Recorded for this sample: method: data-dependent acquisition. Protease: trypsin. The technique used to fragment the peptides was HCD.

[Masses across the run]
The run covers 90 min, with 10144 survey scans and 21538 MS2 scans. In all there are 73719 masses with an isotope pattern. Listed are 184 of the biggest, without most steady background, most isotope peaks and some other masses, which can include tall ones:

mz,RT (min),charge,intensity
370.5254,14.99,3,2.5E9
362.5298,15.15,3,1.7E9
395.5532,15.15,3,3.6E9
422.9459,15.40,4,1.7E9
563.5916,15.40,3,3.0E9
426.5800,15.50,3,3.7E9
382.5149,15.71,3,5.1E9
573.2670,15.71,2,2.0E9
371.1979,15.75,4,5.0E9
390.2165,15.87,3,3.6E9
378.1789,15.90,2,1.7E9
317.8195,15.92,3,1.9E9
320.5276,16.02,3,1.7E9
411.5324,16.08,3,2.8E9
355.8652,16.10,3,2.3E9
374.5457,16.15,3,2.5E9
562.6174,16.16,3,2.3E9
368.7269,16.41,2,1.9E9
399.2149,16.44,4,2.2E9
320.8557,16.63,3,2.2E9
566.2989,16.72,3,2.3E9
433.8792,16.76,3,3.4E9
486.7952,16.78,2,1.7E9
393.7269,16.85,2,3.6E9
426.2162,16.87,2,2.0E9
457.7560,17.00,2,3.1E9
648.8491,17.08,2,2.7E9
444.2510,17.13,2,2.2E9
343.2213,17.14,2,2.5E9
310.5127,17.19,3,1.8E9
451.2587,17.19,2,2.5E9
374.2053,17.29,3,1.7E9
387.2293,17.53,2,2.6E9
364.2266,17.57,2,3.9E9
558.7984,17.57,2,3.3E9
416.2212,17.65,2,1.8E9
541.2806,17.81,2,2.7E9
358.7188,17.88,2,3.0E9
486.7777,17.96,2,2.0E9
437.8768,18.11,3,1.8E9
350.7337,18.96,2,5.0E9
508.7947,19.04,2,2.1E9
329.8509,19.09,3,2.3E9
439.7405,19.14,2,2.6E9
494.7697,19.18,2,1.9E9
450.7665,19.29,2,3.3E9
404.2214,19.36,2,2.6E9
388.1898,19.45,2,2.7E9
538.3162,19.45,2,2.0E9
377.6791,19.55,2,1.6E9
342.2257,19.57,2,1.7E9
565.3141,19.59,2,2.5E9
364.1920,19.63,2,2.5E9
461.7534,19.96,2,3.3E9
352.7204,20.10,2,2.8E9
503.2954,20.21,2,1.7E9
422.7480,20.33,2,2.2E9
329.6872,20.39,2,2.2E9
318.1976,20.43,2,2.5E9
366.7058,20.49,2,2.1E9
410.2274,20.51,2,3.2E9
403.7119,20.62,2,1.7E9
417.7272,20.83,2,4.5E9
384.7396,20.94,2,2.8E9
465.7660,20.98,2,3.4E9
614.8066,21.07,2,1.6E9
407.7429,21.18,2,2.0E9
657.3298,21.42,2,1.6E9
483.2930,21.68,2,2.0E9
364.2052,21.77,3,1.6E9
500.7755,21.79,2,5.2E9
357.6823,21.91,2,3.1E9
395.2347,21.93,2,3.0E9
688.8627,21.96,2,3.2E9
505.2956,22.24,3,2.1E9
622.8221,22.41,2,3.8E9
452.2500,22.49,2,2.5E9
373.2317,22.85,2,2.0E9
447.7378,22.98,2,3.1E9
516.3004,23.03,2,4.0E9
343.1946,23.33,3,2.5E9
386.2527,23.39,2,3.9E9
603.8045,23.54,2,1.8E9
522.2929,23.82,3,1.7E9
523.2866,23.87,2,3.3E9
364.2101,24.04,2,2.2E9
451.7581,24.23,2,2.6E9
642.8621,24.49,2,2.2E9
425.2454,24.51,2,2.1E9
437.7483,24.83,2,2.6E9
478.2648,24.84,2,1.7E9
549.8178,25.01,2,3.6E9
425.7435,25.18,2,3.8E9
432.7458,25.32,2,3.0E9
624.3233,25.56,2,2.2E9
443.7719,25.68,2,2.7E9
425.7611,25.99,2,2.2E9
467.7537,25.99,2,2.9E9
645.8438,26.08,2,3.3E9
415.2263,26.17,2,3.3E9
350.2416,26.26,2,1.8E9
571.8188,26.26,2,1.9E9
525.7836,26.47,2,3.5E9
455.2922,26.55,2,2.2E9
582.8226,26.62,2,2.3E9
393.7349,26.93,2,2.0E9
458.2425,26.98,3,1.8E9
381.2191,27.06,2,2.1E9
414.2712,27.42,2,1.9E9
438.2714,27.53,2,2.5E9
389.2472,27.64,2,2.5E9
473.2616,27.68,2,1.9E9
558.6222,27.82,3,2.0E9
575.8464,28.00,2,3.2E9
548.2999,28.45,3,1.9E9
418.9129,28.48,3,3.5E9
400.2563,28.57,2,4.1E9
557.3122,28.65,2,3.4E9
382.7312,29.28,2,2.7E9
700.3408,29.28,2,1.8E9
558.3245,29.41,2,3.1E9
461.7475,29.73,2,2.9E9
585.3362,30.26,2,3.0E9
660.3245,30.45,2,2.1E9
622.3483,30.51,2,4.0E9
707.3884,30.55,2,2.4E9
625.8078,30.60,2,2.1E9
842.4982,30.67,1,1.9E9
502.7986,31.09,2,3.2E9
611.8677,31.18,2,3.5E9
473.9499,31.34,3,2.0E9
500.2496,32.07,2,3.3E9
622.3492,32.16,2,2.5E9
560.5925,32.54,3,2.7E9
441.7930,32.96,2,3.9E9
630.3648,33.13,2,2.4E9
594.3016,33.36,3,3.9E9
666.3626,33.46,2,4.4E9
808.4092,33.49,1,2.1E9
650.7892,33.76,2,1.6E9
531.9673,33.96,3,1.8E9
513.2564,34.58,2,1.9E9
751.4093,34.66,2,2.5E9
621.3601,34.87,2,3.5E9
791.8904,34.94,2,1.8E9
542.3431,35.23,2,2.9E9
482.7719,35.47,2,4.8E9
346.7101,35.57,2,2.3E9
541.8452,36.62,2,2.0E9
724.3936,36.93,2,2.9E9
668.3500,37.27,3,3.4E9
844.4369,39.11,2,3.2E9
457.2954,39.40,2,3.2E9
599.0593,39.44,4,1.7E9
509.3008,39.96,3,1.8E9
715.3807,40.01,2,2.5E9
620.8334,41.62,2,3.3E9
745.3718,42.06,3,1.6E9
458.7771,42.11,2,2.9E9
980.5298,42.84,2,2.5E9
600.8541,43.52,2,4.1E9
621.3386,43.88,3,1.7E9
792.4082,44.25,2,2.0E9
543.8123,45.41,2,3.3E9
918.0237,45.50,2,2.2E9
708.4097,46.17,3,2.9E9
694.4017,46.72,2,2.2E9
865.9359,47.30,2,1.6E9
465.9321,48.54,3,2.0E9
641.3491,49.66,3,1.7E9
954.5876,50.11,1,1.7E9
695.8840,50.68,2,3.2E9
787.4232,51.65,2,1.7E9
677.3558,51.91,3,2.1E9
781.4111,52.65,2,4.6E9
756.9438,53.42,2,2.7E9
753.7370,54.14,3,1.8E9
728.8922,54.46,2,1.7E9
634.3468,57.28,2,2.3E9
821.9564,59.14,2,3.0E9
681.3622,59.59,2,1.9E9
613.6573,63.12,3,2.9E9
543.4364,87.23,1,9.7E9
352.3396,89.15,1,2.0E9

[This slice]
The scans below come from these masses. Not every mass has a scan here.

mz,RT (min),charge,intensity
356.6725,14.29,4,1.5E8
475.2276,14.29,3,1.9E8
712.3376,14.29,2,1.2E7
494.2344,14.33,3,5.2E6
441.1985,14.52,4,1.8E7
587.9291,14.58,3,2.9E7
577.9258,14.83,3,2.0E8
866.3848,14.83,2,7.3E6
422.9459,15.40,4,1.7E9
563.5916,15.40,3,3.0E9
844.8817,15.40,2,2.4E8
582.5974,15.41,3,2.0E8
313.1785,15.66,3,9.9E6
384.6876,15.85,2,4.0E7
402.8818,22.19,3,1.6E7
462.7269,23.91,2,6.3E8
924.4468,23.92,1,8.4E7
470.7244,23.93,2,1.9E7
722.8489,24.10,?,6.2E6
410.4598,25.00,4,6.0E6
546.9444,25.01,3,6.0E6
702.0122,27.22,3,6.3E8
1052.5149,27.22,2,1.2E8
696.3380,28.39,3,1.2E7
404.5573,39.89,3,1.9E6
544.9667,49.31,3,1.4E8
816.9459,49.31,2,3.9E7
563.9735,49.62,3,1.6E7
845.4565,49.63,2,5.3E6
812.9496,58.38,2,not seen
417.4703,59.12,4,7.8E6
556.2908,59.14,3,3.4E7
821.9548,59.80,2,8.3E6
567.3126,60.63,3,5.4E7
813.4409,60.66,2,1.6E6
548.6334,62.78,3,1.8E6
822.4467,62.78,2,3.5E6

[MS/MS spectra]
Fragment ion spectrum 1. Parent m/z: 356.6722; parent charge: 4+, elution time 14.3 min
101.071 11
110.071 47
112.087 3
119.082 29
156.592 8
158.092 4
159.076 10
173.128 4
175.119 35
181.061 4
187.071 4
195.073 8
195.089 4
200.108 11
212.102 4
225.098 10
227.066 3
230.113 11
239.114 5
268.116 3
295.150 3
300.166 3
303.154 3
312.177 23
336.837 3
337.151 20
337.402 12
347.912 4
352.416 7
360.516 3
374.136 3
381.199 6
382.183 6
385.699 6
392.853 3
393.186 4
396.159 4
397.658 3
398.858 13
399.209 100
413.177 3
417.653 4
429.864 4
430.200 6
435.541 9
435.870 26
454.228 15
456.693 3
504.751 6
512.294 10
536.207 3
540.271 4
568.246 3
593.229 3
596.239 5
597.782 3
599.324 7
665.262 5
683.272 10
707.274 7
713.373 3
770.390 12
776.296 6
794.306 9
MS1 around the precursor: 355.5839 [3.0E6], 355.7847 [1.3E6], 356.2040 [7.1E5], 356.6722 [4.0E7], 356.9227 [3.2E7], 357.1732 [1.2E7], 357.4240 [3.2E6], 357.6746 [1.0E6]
Peak assignments:
y3	399.209
imm(H)	110.071
y1	175.119
y2	312.177
y8 2+	454.228
y11 3+	398.858
y7	770.390
b2	230.113
imm(Q)	101.071
y3 2+	200.108
y4	512.294
internal-DA-CO	159.076
internal-SH	225.098
y2 2+	156.592
y5	599.324
p-NH3 4+	352.416
y7 2+	385.699
y3-H2O	381.199
y3-NH3	382.183
y9 2+	504.751
internal-TH	239.114
y1-NH3	158.092
internal-HG	195.089
y10 2+	540.271
b2-H2O	212.102
internal-DA	187.071
internal-HGNS	396.159
y8 3+	303.154
b9 2+	456.693
imm(R-NH3)	112.087
y11 2+	597.782
y2-NH3	295.150
y10 3+	360.516
y9 3+	336.837
y5 2+	300.166
y6	713.373
b8 2+	413.177
Best hit: TQDATHGNSLSHR, firm, 99%

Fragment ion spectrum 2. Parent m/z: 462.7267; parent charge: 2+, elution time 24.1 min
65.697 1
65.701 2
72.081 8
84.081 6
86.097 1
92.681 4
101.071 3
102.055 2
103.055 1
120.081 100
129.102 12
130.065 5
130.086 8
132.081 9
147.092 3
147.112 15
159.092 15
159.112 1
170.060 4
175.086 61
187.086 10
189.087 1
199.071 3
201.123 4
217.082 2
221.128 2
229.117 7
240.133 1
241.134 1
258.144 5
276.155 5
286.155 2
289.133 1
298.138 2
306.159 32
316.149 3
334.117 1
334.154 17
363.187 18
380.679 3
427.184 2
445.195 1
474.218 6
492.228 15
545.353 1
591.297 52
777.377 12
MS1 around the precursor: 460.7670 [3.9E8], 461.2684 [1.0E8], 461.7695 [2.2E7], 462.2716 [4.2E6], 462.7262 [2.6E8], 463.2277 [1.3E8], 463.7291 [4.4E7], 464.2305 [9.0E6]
Peak assignments:
imm(F)	120.081
y5	591.297
a2	306.159
y3	363.187
b2	334.154
y1	147.112
y4	492.228
imm(W)	159.092
y6	777.377
y1-H2O	129.102
y1-NH3	130.086
imm(V)	72.081
internal-VE	229.117
imm(K-NH3)	84.081
y4-H2O	474.218
y2	276.155
y2-H2O	258.144
internal-VE-CO	201.123
internal-VES	316.149
y6-NH3 2+	380.679
internal-ES-H2O	199.071
internal-WV	286.155
internal-ES	217.082
imm(E)	102.055
internal-VES-H2O	298.138
internal-VESE	445.195
internal-ES-CO	189.087
Best hit: FWVESEK, firm, 99%

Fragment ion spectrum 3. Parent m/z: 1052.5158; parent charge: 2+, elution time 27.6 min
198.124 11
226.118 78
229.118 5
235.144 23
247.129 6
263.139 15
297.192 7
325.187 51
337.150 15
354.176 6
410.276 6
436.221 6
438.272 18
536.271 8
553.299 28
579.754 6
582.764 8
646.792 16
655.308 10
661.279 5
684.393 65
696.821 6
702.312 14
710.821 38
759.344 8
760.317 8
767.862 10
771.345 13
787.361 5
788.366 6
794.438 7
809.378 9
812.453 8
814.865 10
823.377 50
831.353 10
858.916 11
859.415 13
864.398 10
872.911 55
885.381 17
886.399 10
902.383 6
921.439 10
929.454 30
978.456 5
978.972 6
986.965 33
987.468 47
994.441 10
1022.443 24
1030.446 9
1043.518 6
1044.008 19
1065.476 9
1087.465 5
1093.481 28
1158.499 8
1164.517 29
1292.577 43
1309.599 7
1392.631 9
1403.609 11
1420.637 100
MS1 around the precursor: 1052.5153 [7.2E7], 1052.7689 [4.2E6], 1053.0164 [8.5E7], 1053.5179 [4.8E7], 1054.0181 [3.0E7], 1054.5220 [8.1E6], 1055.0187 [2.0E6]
Peak assignments:
b13	1420.637
internal-QP	226.118
y6	684.393
b16 2+	872.911
internal-PQV	325.187
b15 2+	823.377
b18 2+ isotope	987.468
b12	1292.577
b13 2+	710.821
b18 2+	986.965
b17 2+	929.454
b11	1164.517
b10	1093.481
internal-PQVLD	553.299
b9	1022.443
a2	235.144
p-NH3 2+	1044.008
internal-PQVL	438.272
b8	885.381
b12 2+	646.792
b2	263.139
b13-NH3 2+	702.312
b7	771.345
internal-QP-CO	198.124
b13-NH3	1403.609
b15-NH3 2+	814.865
b16-NH3 2+	864.398
y7	812.453
b14 2+	759.344
b11 2+	582.764
y7-H2O	794.438
y2	247.129
p-H2O 2+	1043.518
internal-QQP	354.176
b18-NH3 2+	978.456
y2-H2O	229.118
Best hit: VYAGNEHNHAAQQPQVLDI, firm, 99%

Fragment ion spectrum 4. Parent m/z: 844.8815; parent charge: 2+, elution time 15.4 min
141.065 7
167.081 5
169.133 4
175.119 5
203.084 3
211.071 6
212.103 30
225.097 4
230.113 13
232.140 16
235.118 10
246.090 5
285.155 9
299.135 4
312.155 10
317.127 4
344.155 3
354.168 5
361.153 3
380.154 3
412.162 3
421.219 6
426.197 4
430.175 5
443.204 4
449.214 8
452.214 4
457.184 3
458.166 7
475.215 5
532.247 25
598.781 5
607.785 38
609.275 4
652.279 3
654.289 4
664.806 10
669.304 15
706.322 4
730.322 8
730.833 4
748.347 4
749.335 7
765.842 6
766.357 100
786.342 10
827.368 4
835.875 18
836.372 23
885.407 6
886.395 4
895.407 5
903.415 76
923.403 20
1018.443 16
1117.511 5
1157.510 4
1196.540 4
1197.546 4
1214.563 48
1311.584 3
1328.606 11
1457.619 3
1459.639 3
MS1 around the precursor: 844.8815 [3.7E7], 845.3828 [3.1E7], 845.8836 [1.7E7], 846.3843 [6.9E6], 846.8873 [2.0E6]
Peak assignments:
y8	766.357
y9	903.415
y12	1214.563
y12 2+	607.785
b3-H2O	212.103
y6	532.247
p-NH3 2+	836.372
b9	923.403
p-H2O 2+	835.875
y10	1018.443
y2	232.140
y7	669.304
b3	230.113
internal-HP	235.118
internal-PVD	312.155
b8	786.342
y14 2+	730.322
internal-PVDH	449.214
y8-NH3	749.335
b2-H2O	141.065
b5-NH3	458.166
y15 2+	765.842
y9-H2O	885.407
y11	1117.511
y12-H2O 2+	598.781
a9	895.407
internal-MN	246.090
y1	175.119
y9 2+	452.214
internal-AMN	317.127
y12-NH3	1197.546
y9-H2O 2+	443.204
b11	1157.510
internal-NPVD	426.197
y9-NH3	886.395
b7-NH3	654.289
y8-H2O	748.347
b4	361.153
internal-AM	203.084
y13-NH3	1311.584
y14	1459.639
y7-NH3	652.279
b15	1457.619
y3-NH3	344.155
b5-H2O	457.184
Best hit: GTAMNPVDHPHGGGEGR, firm, 99%

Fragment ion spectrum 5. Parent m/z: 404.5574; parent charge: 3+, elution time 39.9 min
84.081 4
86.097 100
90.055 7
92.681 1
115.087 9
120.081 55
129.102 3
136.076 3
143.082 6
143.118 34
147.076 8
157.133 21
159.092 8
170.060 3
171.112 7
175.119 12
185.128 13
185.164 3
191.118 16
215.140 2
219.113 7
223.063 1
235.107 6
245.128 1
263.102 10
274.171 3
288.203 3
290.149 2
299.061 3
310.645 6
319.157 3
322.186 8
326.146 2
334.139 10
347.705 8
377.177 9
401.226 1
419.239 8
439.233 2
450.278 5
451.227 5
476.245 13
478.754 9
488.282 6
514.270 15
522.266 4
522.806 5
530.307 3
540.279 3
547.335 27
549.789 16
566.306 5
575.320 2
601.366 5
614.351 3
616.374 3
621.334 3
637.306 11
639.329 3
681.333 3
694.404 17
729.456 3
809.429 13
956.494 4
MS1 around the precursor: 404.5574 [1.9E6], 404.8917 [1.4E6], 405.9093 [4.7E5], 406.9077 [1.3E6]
Peak assignments:
imm(L/I)	86.097
imm(F)	120.081
y4	547.335
a2	157.133
y5	694.404
internal-AF-CO	191.118
y9 2+	549.789
y8 2+	514.270
b2	185.128
y6	809.429
internal-FD	263.102
internal-AFD	334.139
y7 2+	478.754
internal-AA-CO	115.087
y5 2+	347.705
internal-AF	219.113
internal-AA	143.082
internal-FD-CO	235.107
y3	450.278
imm(K-NH3)	84.081
y7	956.494
y4-NH3	530.307
y1-H2O	129.102
y4 2+	274.171
internal-AAF	290.149
internal-FP	245.128
internal-PFR	401.226
Best hit: LAAFDFPFRK, firm, 99%

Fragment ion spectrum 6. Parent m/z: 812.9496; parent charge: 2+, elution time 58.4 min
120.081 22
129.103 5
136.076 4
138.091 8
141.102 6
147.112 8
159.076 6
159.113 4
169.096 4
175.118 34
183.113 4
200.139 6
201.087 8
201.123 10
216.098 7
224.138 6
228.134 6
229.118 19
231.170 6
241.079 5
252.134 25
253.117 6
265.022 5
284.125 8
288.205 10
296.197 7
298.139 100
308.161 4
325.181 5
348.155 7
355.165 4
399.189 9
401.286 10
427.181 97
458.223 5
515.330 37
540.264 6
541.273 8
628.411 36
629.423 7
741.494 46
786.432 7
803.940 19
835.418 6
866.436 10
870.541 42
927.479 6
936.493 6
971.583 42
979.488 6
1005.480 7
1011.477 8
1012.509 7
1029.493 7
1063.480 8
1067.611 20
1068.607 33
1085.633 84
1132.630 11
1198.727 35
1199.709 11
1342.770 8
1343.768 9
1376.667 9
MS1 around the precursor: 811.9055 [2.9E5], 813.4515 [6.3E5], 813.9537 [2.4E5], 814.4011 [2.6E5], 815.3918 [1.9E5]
Peak assignments:
b3	298.139
b4	427.181
y9	1085.633
y6	741.494
y8	971.583
y7	870.541
y4	515.330
y5	628.411
y10	1198.727
y1	175.118
y9-NH3	1068.607
y9-H2O	1067.611
internal-VE	229.118
p-H2O 2+	803.940
y3	401.286
y2	288.205
internal-VE-CO	201.123
a4	399.189
internal-NT	216.098
internal-LN	228.134
a2	141.102
b5	540.264
internal-LN-CO	200.139
internal-ELNT	458.223
b2	169.096
Best hit: S[-18.0106]VEELNTELLNLLR, tentative, 60%; SVE[-18.0106]ELNTELLNLLR, speculative, 30%; another sequence or form, speculative, 10%

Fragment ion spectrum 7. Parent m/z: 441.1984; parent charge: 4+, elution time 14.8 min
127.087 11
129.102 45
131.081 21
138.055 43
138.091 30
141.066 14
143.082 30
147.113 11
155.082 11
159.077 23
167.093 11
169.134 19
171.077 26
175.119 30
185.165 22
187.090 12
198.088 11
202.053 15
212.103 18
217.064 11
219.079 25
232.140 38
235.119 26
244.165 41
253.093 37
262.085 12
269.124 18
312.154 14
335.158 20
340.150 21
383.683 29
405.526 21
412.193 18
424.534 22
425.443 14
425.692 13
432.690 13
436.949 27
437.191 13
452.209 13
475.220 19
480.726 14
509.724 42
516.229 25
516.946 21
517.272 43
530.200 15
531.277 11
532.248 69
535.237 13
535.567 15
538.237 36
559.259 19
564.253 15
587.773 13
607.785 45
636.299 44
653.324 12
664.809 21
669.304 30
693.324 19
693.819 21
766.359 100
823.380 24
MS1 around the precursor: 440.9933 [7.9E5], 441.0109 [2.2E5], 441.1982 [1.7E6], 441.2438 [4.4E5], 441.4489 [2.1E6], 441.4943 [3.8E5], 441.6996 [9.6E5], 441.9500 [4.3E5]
Peak assignments:
y8	766.359
y6	532.248
y12 2+	607.785
y10 2+	509.724
y2	232.140
internal-DH	253.093
b10-H2O 2+	538.237
y7	669.304
y1	175.119
y8 2+	383.683
internal-HP	235.119
internal-AM[+15.9949]	219.079
y15 3+	516.229
y13 2+	664.809
y12 3+	405.526
y10 3+	340.150
y7 2+	335.158
y11 2+	559.259
y5	475.220
internal-NP	212.103
b3-H2O	269.124
b5-H2O	530.200
internal-PVD	312.154
y9 2+	452.209
internal-M[+15.9949]N	262.085
b2-H2O	198.088
Best hit: [+57.0215]-GTAM[+15.9949]NPVDHPHGGGEGR, speculative, 30%; GTAM[+15.9949]NPVDH[+57.0215]PHGGGEGR, speculative, 20%; GTAM[+15.9949]NPVD[+57.0215]HPHGGGEGR, speculative, 5%; another sequence or form, tentative, 45%

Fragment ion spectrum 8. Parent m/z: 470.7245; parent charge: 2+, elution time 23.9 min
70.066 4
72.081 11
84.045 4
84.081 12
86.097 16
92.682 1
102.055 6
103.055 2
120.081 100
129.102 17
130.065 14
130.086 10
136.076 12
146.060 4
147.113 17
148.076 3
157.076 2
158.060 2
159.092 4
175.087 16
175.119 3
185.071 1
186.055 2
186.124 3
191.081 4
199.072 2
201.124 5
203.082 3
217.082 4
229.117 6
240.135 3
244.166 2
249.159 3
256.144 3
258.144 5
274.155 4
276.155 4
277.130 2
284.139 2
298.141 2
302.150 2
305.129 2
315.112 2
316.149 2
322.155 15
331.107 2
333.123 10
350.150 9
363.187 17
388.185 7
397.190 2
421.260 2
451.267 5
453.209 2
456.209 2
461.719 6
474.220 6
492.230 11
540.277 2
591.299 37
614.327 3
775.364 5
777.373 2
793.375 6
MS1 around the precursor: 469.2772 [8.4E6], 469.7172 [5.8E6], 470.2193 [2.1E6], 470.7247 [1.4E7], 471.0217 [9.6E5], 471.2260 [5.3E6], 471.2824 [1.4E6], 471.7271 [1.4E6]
Compared with scan 2, this peptide measures about 16.00 Da heavier. Recurring here: that scan's y1, y2, y3, y4 and y5. Moved by the same mass: that scan's b2 to 350.150, y6 to 793.375.
Peak assignments:
imm(F)	120.081
y5	591.299
y1-H2O	129.102
y3	363.187
y1	147.113
a2	322.155
imm(K-NH3)	84.081
y4	492.230
imm(V)	72.081
y1-NH3	130.086
b2	350.150
y6-H2O 2+	388.185
internal-VE	229.117
y6	793.375
p-H2O 2+	461.719
y4-H2O	474.220
imm(E)	102.055
y6-H2O	775.364
y2-H2O	258.144
internal-VE-CO	201.124
y2	276.155
internal-W[+15.9949]V-CO	274.155
imm(W)	159.092
imm(E-H2O)	84.045
internal-ES	217.082
internal-VES	316.149
internal-VES-H2O	298.141
y6 2+	397.190
internal-ES-H2O	199.072
internal-W[+15.9949]V	302.150
Best hit: FW[+15.9949]VESEK, good, 90%

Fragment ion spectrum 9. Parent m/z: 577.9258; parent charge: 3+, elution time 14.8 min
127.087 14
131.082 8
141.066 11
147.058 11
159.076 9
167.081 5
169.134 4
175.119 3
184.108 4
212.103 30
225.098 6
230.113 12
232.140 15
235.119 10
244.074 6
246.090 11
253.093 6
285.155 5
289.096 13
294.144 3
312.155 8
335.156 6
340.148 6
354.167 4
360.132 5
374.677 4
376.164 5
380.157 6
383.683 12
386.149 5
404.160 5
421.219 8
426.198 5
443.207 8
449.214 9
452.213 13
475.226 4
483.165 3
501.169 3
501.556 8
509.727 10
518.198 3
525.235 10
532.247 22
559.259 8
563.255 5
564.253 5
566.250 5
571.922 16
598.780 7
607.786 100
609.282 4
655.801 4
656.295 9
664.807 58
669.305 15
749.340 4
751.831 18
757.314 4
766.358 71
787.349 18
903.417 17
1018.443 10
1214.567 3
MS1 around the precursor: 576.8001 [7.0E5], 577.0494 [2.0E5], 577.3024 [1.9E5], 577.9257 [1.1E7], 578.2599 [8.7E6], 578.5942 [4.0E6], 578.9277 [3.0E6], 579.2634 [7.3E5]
Peak assignments: no assignments
Best hit: no confident match

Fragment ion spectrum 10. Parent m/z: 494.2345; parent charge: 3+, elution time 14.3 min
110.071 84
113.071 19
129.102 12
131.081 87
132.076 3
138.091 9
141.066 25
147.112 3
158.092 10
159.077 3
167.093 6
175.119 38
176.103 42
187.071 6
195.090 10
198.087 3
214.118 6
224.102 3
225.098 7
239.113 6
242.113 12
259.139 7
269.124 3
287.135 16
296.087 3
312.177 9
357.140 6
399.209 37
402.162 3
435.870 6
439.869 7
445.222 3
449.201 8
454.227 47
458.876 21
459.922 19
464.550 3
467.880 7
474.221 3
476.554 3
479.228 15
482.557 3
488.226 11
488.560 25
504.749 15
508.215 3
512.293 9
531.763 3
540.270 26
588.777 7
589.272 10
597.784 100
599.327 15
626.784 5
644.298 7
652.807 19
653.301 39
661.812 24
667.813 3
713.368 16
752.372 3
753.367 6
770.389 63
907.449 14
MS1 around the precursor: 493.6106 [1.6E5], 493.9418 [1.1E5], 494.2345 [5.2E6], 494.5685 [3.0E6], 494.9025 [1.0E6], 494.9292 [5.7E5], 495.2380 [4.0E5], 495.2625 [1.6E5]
Compared with scan 1, the neutral mass is about 57.02 Da heavier. Shared peaks include scan 1's y4, y5, y6, y7, y8 2+, y9 2+, y10 2+ and y11 2+. Moved by the same mass: that scan's b2 to 287.135.
Peak assignments:
y11 2+	597.784
a1	131.081
imm(H)	110.071
y7	770.389
y8 2+	454.227
y12-NH3 2+	653.301
y1	175.119
y3	399.209
y10 2+	540.270
p-NH3 3+	488.560
y12 2+	661.812
y12-H2O 2+	652.807
b2	287.135
y6	713.368
y5	599.327
y9 2+	504.749
y8	907.449
p-H2O 3+	488.226
y1-NH3	158.092
y11-NH3 2+	589.272
y4	512.293
y2	312.177
y11-H2O 2+	588.777
internal-SH	225.098
a2	259.139
internal-DA	187.071
y7-NH3	753.367
internal-TH	239.113
y7-H2O	752.372
b2-H2O	269.124
y8-H2O 2+	445.222
b3	402.162
b1	159.077
Best hit: [+57.0215]-TQDATHGNSLSHR, good, 90%

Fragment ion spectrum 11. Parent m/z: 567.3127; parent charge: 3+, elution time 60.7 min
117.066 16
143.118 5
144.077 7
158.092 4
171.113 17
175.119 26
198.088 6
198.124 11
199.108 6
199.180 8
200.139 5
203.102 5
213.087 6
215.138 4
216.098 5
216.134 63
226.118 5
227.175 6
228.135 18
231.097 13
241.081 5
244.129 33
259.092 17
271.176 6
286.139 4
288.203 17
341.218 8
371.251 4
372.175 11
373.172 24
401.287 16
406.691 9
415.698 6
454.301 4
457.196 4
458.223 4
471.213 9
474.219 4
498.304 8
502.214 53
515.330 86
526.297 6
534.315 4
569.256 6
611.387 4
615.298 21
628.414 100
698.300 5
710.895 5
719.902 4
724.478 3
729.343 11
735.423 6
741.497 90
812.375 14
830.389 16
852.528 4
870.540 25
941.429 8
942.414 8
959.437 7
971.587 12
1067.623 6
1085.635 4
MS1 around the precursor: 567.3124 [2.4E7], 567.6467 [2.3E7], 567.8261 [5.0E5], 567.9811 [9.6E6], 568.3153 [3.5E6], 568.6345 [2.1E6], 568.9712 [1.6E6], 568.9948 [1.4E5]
Peak assignments:
y5	628.414
y6	741.497
y4	515.330
a2	216.134
b4	502.214
b2	244.129
y1	175.119
y7	870.540
b3	373.172
b5	615.298
internal-LN	228.135
y2	288.203
internal-EE	259.092
b7	830.389
y3	401.287
a1	117.066
b7-H2O	812.375
internal-TE	231.097
y8	971.587
internal-EEL	372.175
b6	729.343
b8-H2O	941.429
internal-LLN	341.218
y4-NH3	498.304
internal-LL-CO	199.180
b8	959.437
y9-H2O	1067.623
internal-NT-H2O	198.088
internal-TE-H2O	213.087
internal-LL	227.175
y2-NH3	271.176
internal-NT	216.098
b2-H2O	226.118
internal-EE-H2O	241.081
internal-TE-CO	203.102
internal-LN-CO	200.139
y9	1085.635
y9-H2O 2+	534.315
y7-H2O	852.528
y5-NH3	611.387
internal-LLNL	454.301
y1-NH3	158.092
a4	474.219
y6 2+	371.251
y12-H2O 2+	719.902
internal-ELNT	458.223
y6-NH3	724.478
Best hit: [+57.0215]-SVEELNTELLNLLR, fair, 75%; another sequence or form, speculative, 25%

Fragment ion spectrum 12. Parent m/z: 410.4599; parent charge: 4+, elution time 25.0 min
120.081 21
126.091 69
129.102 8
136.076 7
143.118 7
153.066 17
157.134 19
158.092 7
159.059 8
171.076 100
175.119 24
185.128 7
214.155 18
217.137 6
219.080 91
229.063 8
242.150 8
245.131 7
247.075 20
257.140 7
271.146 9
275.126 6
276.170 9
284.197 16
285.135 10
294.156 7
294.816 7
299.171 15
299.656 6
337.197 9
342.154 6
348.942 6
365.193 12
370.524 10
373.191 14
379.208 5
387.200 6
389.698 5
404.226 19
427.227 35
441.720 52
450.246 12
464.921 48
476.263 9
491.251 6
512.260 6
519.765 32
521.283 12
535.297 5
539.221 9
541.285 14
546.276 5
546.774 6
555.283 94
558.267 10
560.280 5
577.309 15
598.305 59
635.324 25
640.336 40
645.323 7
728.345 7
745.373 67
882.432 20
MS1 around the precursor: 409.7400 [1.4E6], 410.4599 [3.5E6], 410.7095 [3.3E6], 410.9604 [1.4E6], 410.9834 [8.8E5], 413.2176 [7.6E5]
Peak assignments:
y10 2+	555.283
a2	219.080
imm(K(ac)-NH3)	126.091
y6	745.373
y5	598.305
y7 2+	441.720
y12 3+	464.921
y11 2+	640.336
y11 3+	427.227
y9 2+	519.765
y1	175.119
imm(F)	120.081
y7	882.432
b2	247.075
y3	404.226
internal-K[+42.0106]A-CO	214.155
internal-LK[+42.0106]	284.197
internal-K[+42.0106]AG	299.171
y6 2+	373.191
y4	541.285
internal-AGVH	365.193
y10 3+	370.524
internal-HF	285.135
y2	276.170
y4 2+	271.146
internal-K[+42.0106]A	242.150
b2-H2O	229.063
internal-HF-CO	257.140
internal-GVH	294.156
y7 3+	294.816
imm(K(ac))	143.118
y1-NH3	158.092
internal-ML	245.131
y6-NH3	728.345
y3-NH3	387.200
internal-ML-CO	217.137
y5 2+	299.656
y10-NH3 2+	546.774
internal-HFG	342.154
y8 2+	491.251
y12 4+	348.942
y10-H2O 2+	546.276
Best hit: DMLK[+42.0106]AGVHFGHQTR, good, 90%

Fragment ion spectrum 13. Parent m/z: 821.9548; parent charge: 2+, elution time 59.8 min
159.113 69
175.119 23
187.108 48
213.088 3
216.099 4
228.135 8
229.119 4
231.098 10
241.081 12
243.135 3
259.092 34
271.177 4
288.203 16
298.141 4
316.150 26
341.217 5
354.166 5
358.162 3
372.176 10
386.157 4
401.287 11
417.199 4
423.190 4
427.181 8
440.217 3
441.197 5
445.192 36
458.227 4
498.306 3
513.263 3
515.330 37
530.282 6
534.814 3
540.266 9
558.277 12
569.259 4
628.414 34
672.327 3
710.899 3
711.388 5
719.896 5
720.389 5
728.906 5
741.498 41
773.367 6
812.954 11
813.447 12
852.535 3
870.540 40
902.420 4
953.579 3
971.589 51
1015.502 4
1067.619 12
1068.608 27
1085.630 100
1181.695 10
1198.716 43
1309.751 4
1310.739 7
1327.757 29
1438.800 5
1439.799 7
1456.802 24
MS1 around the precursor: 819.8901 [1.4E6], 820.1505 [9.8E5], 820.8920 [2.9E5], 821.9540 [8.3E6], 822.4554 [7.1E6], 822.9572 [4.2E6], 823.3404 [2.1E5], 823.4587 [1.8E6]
Peak assignments:
y9	1085.630
a2	159.113
y8	971.589
b2	187.108
y10	1198.716
y6	741.498
y7	870.540
y4	515.330
b4	445.192
internal-EE	259.092
y5	628.414
y11	1327.757
y9-NH3	1068.608
b3	316.150
y12	1456.802
y1	175.119
y2	288.203
p-NH3 2+	813.447
internal-EE-H2O	241.081
b5	558.277
y9-H2O	1067.619
y3	401.287
p-H2O 2+	812.954
internal-EEL	372.176
internal-TE	231.098
y10-NH3	1181.695
b5-H2O	540.266
b4-H2O	427.181
internal-LN	228.135
y12-H2O isotope	1439.799
y11-NH3	1310.739
a5	530.282
b7	773.367
y12-H2O 2+	719.896
internal-EEL-H2O	354.166
internal-LLN	341.217
y12-NH3 2+	720.389
y12 2+	728.906
y12-H2O	1438.800
internal-NT	216.099
internal-VE	229.119
internal-ELNT	458.227
a4	417.199
b3-H2O	298.141
b9	1015.502
y11-H2O	1309.751
y2-NH3	271.177
y4-NH3	498.306
internal-VEE	358.162
y8-H2O	953.579
internal-EL	243.135
y7-H2O	852.535
internal-TE-H2O	213.088
b6	672.327
Best hit: SVEELNTELLNLLR, firm, 99%

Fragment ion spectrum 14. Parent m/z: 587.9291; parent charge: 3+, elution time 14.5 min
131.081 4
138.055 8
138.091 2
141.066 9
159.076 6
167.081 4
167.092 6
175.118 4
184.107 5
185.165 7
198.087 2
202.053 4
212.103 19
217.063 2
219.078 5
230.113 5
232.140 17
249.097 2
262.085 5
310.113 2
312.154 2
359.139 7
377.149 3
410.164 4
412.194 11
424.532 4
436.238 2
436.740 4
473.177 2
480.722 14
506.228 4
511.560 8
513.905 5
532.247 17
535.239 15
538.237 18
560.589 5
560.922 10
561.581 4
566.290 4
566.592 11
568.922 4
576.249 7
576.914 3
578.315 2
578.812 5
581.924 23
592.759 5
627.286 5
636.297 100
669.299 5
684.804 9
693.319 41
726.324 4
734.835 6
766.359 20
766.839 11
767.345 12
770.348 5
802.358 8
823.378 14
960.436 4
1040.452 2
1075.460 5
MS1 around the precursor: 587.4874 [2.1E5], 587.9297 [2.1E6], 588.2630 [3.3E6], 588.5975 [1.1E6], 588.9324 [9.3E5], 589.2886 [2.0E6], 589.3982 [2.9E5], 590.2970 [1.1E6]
Against scan 4, this peptide measures about 73.02 Da heavier. Shared peaks include scan 4's b3, y1, y2 and y6. Moved by the same mass, divided by the ion's charge: scan 4's y14 2+ to 766.839, y15 2+ to 802.358.
Peak assignments:
y12 2+	636.297
y13 2+	693.319
p-H2O 3+	581.924
b3-H2O	212.103
y10 2+	538.237
y6	532.247
y2	232.140
y15 3+	535.239
y8	823.378
y9 2+	480.722
y14 2+ isotope	767.345
p-CH4SO 3+	566.592
y14 2+	766.839
y8 2+	412.194
y13-NH3 2+	684.804
b2-H2O	141.066
y15 2+	802.358
y14 3+	511.560
b4-H2O	359.139
b2	159.076
y14-CH4SO 2+	734.835
b3	230.113
y12-H2O 2+	627.286
y10	1075.460
internal-AM[+15.9949]	219.078
b7-H2O	669.299
internal-M[+15.9949]N	262.085
a2	131.081
y9	960.436
y1	175.118
y7	726.324
y16 3+	568.922
b4	377.149
internal-PVD	312.154
b5-H2O	473.177
Best hit: GTAM[+15.9949]NPVDHPH[+57.0215]GGGEGR, fair, 65%; GTAM[+15.9949]NPVDHPHGGGE[+57.0215]GR, speculative, 5%; another sequence or form, speculative, 30%

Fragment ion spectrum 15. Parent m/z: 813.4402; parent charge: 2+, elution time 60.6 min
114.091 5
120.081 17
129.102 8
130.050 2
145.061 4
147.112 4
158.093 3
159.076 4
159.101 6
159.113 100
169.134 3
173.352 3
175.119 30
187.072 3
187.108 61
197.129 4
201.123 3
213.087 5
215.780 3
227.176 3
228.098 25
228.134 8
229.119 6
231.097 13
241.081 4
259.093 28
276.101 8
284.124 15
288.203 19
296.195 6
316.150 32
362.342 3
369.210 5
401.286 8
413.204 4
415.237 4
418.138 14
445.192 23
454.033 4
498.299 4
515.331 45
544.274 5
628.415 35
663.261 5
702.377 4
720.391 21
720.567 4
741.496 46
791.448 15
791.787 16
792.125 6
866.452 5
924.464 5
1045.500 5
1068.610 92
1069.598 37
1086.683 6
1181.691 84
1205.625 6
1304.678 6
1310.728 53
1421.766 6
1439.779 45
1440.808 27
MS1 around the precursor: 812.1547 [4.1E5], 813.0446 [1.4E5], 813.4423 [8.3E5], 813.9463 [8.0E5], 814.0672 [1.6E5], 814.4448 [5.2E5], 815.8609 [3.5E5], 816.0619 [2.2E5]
Against scan 13, the neutral mass is about 17.03 Da lighter. Shared peaks include that scan's b3, b4, y1, y2, y3, y4, y5 and y6. Shifted by that mass, divided by the ion's charge: scan 13's y9 to 1068.610, y10 to 1181.691, y11 to 1310.728, y12 to 1439.779, y12 2+ to 720.391.
Peak assignments:
a2	159.113
y9	1068.610
y10	1181.691
b2	187.108
y11	1310.728
y6	741.496
y4	515.331
y12	1439.779
y5	628.415
b3	316.150
y1	175.119
internal-EE	259.093
b4	445.192
y12 2+	720.391
y2	288.203
internal-TE	231.097
y3	401.286
internal-LN	228.134
internal-VE	229.119
y12-H2O	1421.766
internal-TE-H2O	213.087
internal-EE-H2O	241.081
y4-NH3	498.299
y1-NH3	158.093
internal-VE-CO	201.123
internal-LL	227.176
Best hit: SVEELN[-17.0265]TELLNLLR, fair, 70%; another sequence or form, speculative, 30%

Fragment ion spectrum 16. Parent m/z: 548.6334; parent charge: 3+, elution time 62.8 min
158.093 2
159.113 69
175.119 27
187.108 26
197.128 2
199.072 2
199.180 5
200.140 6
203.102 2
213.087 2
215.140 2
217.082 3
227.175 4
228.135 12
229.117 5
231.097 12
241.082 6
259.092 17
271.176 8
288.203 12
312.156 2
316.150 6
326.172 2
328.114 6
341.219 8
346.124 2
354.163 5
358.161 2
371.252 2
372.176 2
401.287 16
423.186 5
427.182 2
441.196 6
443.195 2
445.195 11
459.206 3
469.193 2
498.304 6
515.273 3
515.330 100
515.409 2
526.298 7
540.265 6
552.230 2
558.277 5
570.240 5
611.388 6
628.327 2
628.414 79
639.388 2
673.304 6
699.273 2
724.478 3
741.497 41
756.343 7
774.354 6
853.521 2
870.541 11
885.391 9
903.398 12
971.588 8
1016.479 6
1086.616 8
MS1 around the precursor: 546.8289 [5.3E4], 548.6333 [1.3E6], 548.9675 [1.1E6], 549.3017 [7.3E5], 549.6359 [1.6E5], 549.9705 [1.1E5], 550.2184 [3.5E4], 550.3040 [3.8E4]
Against scan 13, the neutral mass is about 0.98 Da heavier. The peaks in common include scan 13's y1, y2, y3, y4, y5, y6, y7 and y8. Moved by the same mass: scan 13's b6 to 673.304, b7 to 774.354, b9 to 1016.479, y9 to 1086.616.
Peak assignments:
y4	515.330
y5	628.414
a2	159.113
y6	741.497
y1	175.119
b2	187.108
internal-EE	259.092
y3	401.287
internal-TE	231.097
b8	903.398
y2	288.203
internal-LN	228.135
b4	445.195
y7	870.541
b8-H2O	885.391
y9	1086.616
y2-NH3	271.176
internal-LLN	341.219
y8	971.588
b7-H2O	756.343
internal-EE-H2O	241.082
b6	673.304
b9	1016.479
y4-NH3	498.304
b3	316.150
internal-LN-CO	200.140
b7	774.354
y5-NH3	611.388
internal-N[+0.9840]TE-H2O	328.114
b5-H2O	540.265
b5	558.277
internal-LL-CO	199.180
internal-VE	229.117
internal-EEL-H2O	354.163
internal-LL	227.175
internal-N[+0.9840]T	217.082
y6-NH3	724.478
internal-ELN[+0.9840]T	459.206
y7-NH3	853.521
internal-VEE	358.161
internal-EEL	372.176
internal-N[+0.9840]T-H2O	199.072
y1-NH3	158.093
internal-TE-H2O	213.087
b4-H2O	427.182
y6 2+	371.252
internal-TE-CO	203.102
internal-N[+0.9840]TE	346.124
Best hit: SVEELN[+0.9840]TELLNLLR, firm, 99%

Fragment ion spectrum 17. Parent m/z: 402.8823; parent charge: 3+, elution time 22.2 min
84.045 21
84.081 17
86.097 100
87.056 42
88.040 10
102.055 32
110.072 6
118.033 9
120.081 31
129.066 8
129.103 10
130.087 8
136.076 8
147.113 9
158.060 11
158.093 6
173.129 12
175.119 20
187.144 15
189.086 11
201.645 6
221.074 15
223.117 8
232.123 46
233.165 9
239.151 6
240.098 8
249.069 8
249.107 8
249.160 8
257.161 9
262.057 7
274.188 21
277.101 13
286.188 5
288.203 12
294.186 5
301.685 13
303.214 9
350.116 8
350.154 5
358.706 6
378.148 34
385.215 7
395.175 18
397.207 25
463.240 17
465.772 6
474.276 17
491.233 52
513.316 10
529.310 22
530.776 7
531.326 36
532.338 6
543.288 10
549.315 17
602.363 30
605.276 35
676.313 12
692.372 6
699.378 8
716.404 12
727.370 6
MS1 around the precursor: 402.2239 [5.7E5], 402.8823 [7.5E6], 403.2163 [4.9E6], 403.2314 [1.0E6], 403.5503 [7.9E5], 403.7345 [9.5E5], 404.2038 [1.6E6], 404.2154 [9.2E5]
Peak assignments: no assignments
Best hit: no peptide assigned

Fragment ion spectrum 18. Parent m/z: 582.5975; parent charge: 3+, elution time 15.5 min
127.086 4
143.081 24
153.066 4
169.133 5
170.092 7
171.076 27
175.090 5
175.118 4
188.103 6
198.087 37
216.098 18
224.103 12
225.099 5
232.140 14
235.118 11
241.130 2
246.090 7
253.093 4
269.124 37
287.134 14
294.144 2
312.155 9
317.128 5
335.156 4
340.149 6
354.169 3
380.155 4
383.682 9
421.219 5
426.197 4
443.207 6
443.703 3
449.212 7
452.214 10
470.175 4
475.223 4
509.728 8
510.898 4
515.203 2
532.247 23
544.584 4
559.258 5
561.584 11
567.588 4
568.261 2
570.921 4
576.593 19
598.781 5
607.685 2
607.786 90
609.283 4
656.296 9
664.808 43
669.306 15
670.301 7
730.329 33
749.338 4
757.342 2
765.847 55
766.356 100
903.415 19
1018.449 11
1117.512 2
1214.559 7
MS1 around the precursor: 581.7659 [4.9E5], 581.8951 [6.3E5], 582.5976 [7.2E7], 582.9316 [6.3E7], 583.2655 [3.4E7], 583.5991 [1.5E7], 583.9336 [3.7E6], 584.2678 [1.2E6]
Relative to scan 4, this peptide measures about 57.02 Da heavier. Shared peaks include scan 4's y8, y9, y9 2+, y10, y11, y12 2+, y14 2+ and y15 2+. Moved by the same mass: that scan's b3 to 287.134.
Peak assignments:
y8	766.356
y12 2+	607.786
y15 2+	765.847
y13 2+	664.808
b3-H2O	269.124
b2-H2O	198.087
y14 2+	730.329
y6	532.247
p-H2O 3+	576.593
y9	903.415
b2	216.098
y7	669.306
b3	287.134
y2	232.140
internal-HP	235.118
y10	1018.449
y9 2+	452.214
internal-PVD	312.155
y8 2+	383.682
y13-NH3 2+	656.296
y10 2+	509.728
internal-PVDH	449.212
internal-MN	246.090
a2	188.103
y9-H2O 2+	443.207
y12-H2O 2+	598.781
y11 2+	559.258
internal-AMN	317.128
internal-DH-CO	225.099
y7 2+	335.156
internal-NPVD	426.197
y8-NH3	749.338
internal-DH	253.093
y5	475.223
y16 3+	544.584
y1	175.118
y15 3+	510.898
y9-NH3 2+	443.703
y15-NH3 2+	757.342
y11	1117.512
Best hit: [+57.0215]-GTAMNPVDHPHGGGEGR, fair, 70%; another sequence or form, speculative, 30%

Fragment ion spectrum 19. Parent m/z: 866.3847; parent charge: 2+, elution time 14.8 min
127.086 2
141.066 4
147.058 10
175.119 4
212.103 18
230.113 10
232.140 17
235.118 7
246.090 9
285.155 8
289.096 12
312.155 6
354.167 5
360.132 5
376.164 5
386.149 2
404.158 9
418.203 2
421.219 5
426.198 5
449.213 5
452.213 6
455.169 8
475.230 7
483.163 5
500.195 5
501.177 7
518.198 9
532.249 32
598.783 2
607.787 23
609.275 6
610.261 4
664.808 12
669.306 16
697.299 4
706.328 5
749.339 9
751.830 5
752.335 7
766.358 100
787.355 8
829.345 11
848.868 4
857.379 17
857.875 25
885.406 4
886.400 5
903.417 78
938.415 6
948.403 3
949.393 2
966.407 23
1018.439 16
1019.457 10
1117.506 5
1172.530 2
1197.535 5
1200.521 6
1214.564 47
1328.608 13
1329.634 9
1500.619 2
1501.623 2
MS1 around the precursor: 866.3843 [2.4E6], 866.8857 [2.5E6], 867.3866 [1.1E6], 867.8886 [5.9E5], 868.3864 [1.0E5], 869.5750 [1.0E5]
Peak assignments: no assignments
Best hit: no peptide assigned

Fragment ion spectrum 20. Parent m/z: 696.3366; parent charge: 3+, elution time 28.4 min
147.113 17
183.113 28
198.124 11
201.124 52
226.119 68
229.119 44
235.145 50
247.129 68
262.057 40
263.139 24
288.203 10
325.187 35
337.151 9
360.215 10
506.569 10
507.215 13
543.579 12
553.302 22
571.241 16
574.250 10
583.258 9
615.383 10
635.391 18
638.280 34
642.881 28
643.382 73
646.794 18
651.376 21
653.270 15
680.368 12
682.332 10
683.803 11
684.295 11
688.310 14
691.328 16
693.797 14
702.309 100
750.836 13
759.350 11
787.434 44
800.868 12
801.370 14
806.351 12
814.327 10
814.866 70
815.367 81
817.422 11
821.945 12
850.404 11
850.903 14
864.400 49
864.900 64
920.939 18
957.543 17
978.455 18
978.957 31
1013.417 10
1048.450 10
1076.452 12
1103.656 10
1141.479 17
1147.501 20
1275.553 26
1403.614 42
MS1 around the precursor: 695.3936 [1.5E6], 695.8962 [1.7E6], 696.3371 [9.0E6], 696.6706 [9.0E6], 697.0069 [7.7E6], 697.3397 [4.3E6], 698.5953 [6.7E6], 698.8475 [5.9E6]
Peak assignments: no assignments
Best hit: none found

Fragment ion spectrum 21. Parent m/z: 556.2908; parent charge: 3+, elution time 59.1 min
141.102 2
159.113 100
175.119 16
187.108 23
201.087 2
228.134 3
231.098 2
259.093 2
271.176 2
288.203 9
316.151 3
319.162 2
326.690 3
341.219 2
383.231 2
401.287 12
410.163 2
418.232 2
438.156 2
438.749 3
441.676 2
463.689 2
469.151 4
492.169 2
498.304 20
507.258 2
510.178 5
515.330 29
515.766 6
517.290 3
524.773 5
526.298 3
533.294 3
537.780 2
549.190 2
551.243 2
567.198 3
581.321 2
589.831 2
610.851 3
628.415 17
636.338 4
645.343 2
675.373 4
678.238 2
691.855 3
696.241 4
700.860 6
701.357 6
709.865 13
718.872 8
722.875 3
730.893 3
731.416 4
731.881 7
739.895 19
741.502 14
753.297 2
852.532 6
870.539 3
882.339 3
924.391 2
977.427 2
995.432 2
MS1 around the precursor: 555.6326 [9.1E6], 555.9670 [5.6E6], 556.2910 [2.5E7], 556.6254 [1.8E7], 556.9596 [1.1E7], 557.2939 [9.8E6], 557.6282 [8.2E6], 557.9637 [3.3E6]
Compared with scan 13, this peptide measures about 23.96 Da heavier. Recurring here: scan 13's b3, y1, y2, y3, y4, y5, y6 and y7. Shifted by that mass: that scan's b4 to 469.151.
Peak assignments:
a2	159.113
y4	515.330
b2	187.108
y4-NH3	498.304
y5	628.415
y1	175.119
y6	741.502
y3	401.287
y2	288.203
y12-H2O 2+	731.881
y7-H2O	852.532
internal-EE[+23.9581]LN	510.178
b4	469.151
internal-LN	228.134
b3	316.151
y7	870.539
y2-NH3	271.176
internal-LLN	341.219
internal-TE	231.098
Best hit: SVEELNTELLNLLR with an aluminium ion in place of three protons (+23.958 Da); the site is not settled, good, 90%

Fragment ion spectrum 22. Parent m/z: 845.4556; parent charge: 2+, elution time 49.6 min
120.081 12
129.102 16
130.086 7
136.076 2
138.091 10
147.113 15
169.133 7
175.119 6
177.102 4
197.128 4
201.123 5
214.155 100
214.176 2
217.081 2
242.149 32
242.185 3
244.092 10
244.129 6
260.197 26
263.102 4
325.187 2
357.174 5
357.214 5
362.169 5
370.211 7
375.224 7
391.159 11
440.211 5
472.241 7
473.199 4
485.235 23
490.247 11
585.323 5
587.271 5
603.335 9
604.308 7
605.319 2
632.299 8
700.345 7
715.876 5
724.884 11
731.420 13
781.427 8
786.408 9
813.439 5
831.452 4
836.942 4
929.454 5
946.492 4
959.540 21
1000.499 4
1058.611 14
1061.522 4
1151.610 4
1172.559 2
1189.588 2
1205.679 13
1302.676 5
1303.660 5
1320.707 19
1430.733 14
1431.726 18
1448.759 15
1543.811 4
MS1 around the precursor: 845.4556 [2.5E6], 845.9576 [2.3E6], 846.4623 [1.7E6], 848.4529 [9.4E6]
Peak assignments:
a2	214.155
b2	242.149
y2	260.197
b4	485.235
y8	959.540
y11	1320.707
y12-NH3	1431.726
y1-H2O	129.102
y1	147.113
y12	1448.759
b12	1430.733
y9	1058.611
y6	731.420
y10	1205.679
imm(F)	120.081
internal-QDF	391.159
y12 2+	724.884
y4	490.247
internal-QD	244.092
y5	603.335
b5	632.299
y13 2+	781.427
y4-H2O	472.241
a5	604.308
b3	370.211
y3	375.224
y1-NH3	130.086
internal-DK	244.129
y3-H2O	357.214
internal-LQD	357.174
y11-H2O	1302.676
y5-H2O	585.323
internal-DFV	362.169
y11-NH3	1303.660
internal-DF	263.102
p-NH3 2+	836.942
b13	1543.811
y2-H2O	242.185
Best hit: [+57.0215]-ALQDFVIDKIDDLK, good, 85%; another sequence or form, speculative, 15%

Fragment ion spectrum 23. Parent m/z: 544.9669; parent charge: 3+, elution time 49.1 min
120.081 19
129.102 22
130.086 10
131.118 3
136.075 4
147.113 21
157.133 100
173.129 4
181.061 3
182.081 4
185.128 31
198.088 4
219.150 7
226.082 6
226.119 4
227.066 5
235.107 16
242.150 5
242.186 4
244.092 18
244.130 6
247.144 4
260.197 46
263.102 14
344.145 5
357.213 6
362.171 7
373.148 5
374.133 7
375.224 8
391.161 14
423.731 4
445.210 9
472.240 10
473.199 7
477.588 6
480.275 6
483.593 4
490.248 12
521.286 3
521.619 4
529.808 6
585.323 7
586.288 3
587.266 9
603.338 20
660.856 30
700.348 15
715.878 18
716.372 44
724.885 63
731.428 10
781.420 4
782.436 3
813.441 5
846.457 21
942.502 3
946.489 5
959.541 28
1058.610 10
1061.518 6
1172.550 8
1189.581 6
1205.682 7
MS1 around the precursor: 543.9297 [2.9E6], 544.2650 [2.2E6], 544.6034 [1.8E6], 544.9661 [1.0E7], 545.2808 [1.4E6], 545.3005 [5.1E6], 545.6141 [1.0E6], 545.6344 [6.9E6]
Relative to scan 22, the neutral mass is about 57.02 Da lighter. The peaks in common include that scan's y4, y5, y6, y8, y9, y10, y12 2+ and y13 2+. Moved by the same mass: scan 22's b2 to 185.128.
Peak assignments:
a2	157.133
y12 2+	724.885
y2	260.197
y12-NH3 2+	716.372
b2	185.128
y11 2+	660.856
y8	959.541
y1-H2O	129.102
y1	147.113
y7	846.457
y5	603.338
imm(F)	120.081
y12-H2O 2+	715.878
internal-QD	244.092
internal-DF-CO	235.107
internal-QDF	391.161
internal-DF	263.102
y4	490.248
y6	731.428
y4-H2O	472.240
y1-NH3	130.086
y9	1058.610
y3	375.224
internal-DFV	362.171
y5-H2O	585.323
y10	1205.682
internal-FV-CO	219.150
y8 2+	480.275
y3-H2O	357.213
internal-DK	244.130
y9 2+	529.808
internal-IDD	344.145
internal-LQ	242.150
y2-H2O	242.186
y12 3+	483.593
y13 3+ isotope	521.619
internal-FV	247.144
y7 2+	423.731
y13 2+	781.420
y13 3+	521.286
Best hit: ALQDFVIDKIDDLK, firm, 99%

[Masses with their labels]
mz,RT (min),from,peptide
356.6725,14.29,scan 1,TQDATHGNSLSHR
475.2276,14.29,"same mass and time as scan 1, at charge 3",TQDATHGNSLSHR
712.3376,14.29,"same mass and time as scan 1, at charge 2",TQDATHGNSLSHR
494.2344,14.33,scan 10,[+57.0215]-TQDATHGNSLSHR
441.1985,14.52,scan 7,[+57.0215]-GTAM[+15.9949]NPVDHPHGGGEGR (only a guess)
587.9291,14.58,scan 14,GTAM[+15.9949]NPVDHPH[+57.0215]GGGEGR (uncertain)
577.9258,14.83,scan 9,unassigned
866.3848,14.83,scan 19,unassigned
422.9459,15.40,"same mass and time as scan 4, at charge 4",GTAMNPVDHPHGGGEGR
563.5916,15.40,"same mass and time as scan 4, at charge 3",GTAMNPVDHPHGGGEGR
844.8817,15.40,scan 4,GTAMNPVDHPHGGGEGR
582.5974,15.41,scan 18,[+57.0215]-GTAMNPVDHPHGGGEGR (uncertain)
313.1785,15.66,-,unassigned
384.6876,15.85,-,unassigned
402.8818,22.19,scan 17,unassigned
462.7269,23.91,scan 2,FWVESEK
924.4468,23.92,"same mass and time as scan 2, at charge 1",FWVESEK
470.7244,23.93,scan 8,FW[+15.9949]VESEK
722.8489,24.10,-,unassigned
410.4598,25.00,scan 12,DMLK[+42.0106]AGVHFGHQTR
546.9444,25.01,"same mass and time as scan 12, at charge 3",DMLK[+42.0106]AGVHFGHQTR
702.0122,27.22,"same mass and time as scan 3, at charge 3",VYAGNEHNHAAQQPQVLDI
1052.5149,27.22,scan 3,VYAGNEHNHAAQQPQVLDI
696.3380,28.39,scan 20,unassigned
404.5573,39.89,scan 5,LAAFDFPFRK
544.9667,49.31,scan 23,ALQDFVIDKIDDLK
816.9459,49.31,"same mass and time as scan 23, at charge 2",ALQDFVIDKIDDLK
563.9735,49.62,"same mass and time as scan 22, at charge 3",[+57.0215]-ALQDFVIDKIDDLK
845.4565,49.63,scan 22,[+57.0215]-ALQDFVIDKIDDLK
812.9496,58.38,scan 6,S[-18.0106]VEELNTELLNLLR (site uncertain)
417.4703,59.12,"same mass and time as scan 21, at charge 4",SVEELNTELLNLLR with an aluminium ion in place of three protons (+23.958 Da) (unlocalised)
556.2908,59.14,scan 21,"SVEELNTELLNLLR and an aluminium ion in place of three protons (+23.958 Da), position not fixed by the fragments"
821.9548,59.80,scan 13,SVEELNTELLNLLR
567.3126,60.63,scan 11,[+57.0215]-SVEELNTELLNLLR (uncertain)
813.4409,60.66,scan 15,SVEELN[-17.0265]TELLNLLR (uncertain)
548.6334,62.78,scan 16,SVEELN[+0.9840]TELLNLLR
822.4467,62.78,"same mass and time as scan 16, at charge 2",SVEELN[+0.9840]TELLNLLR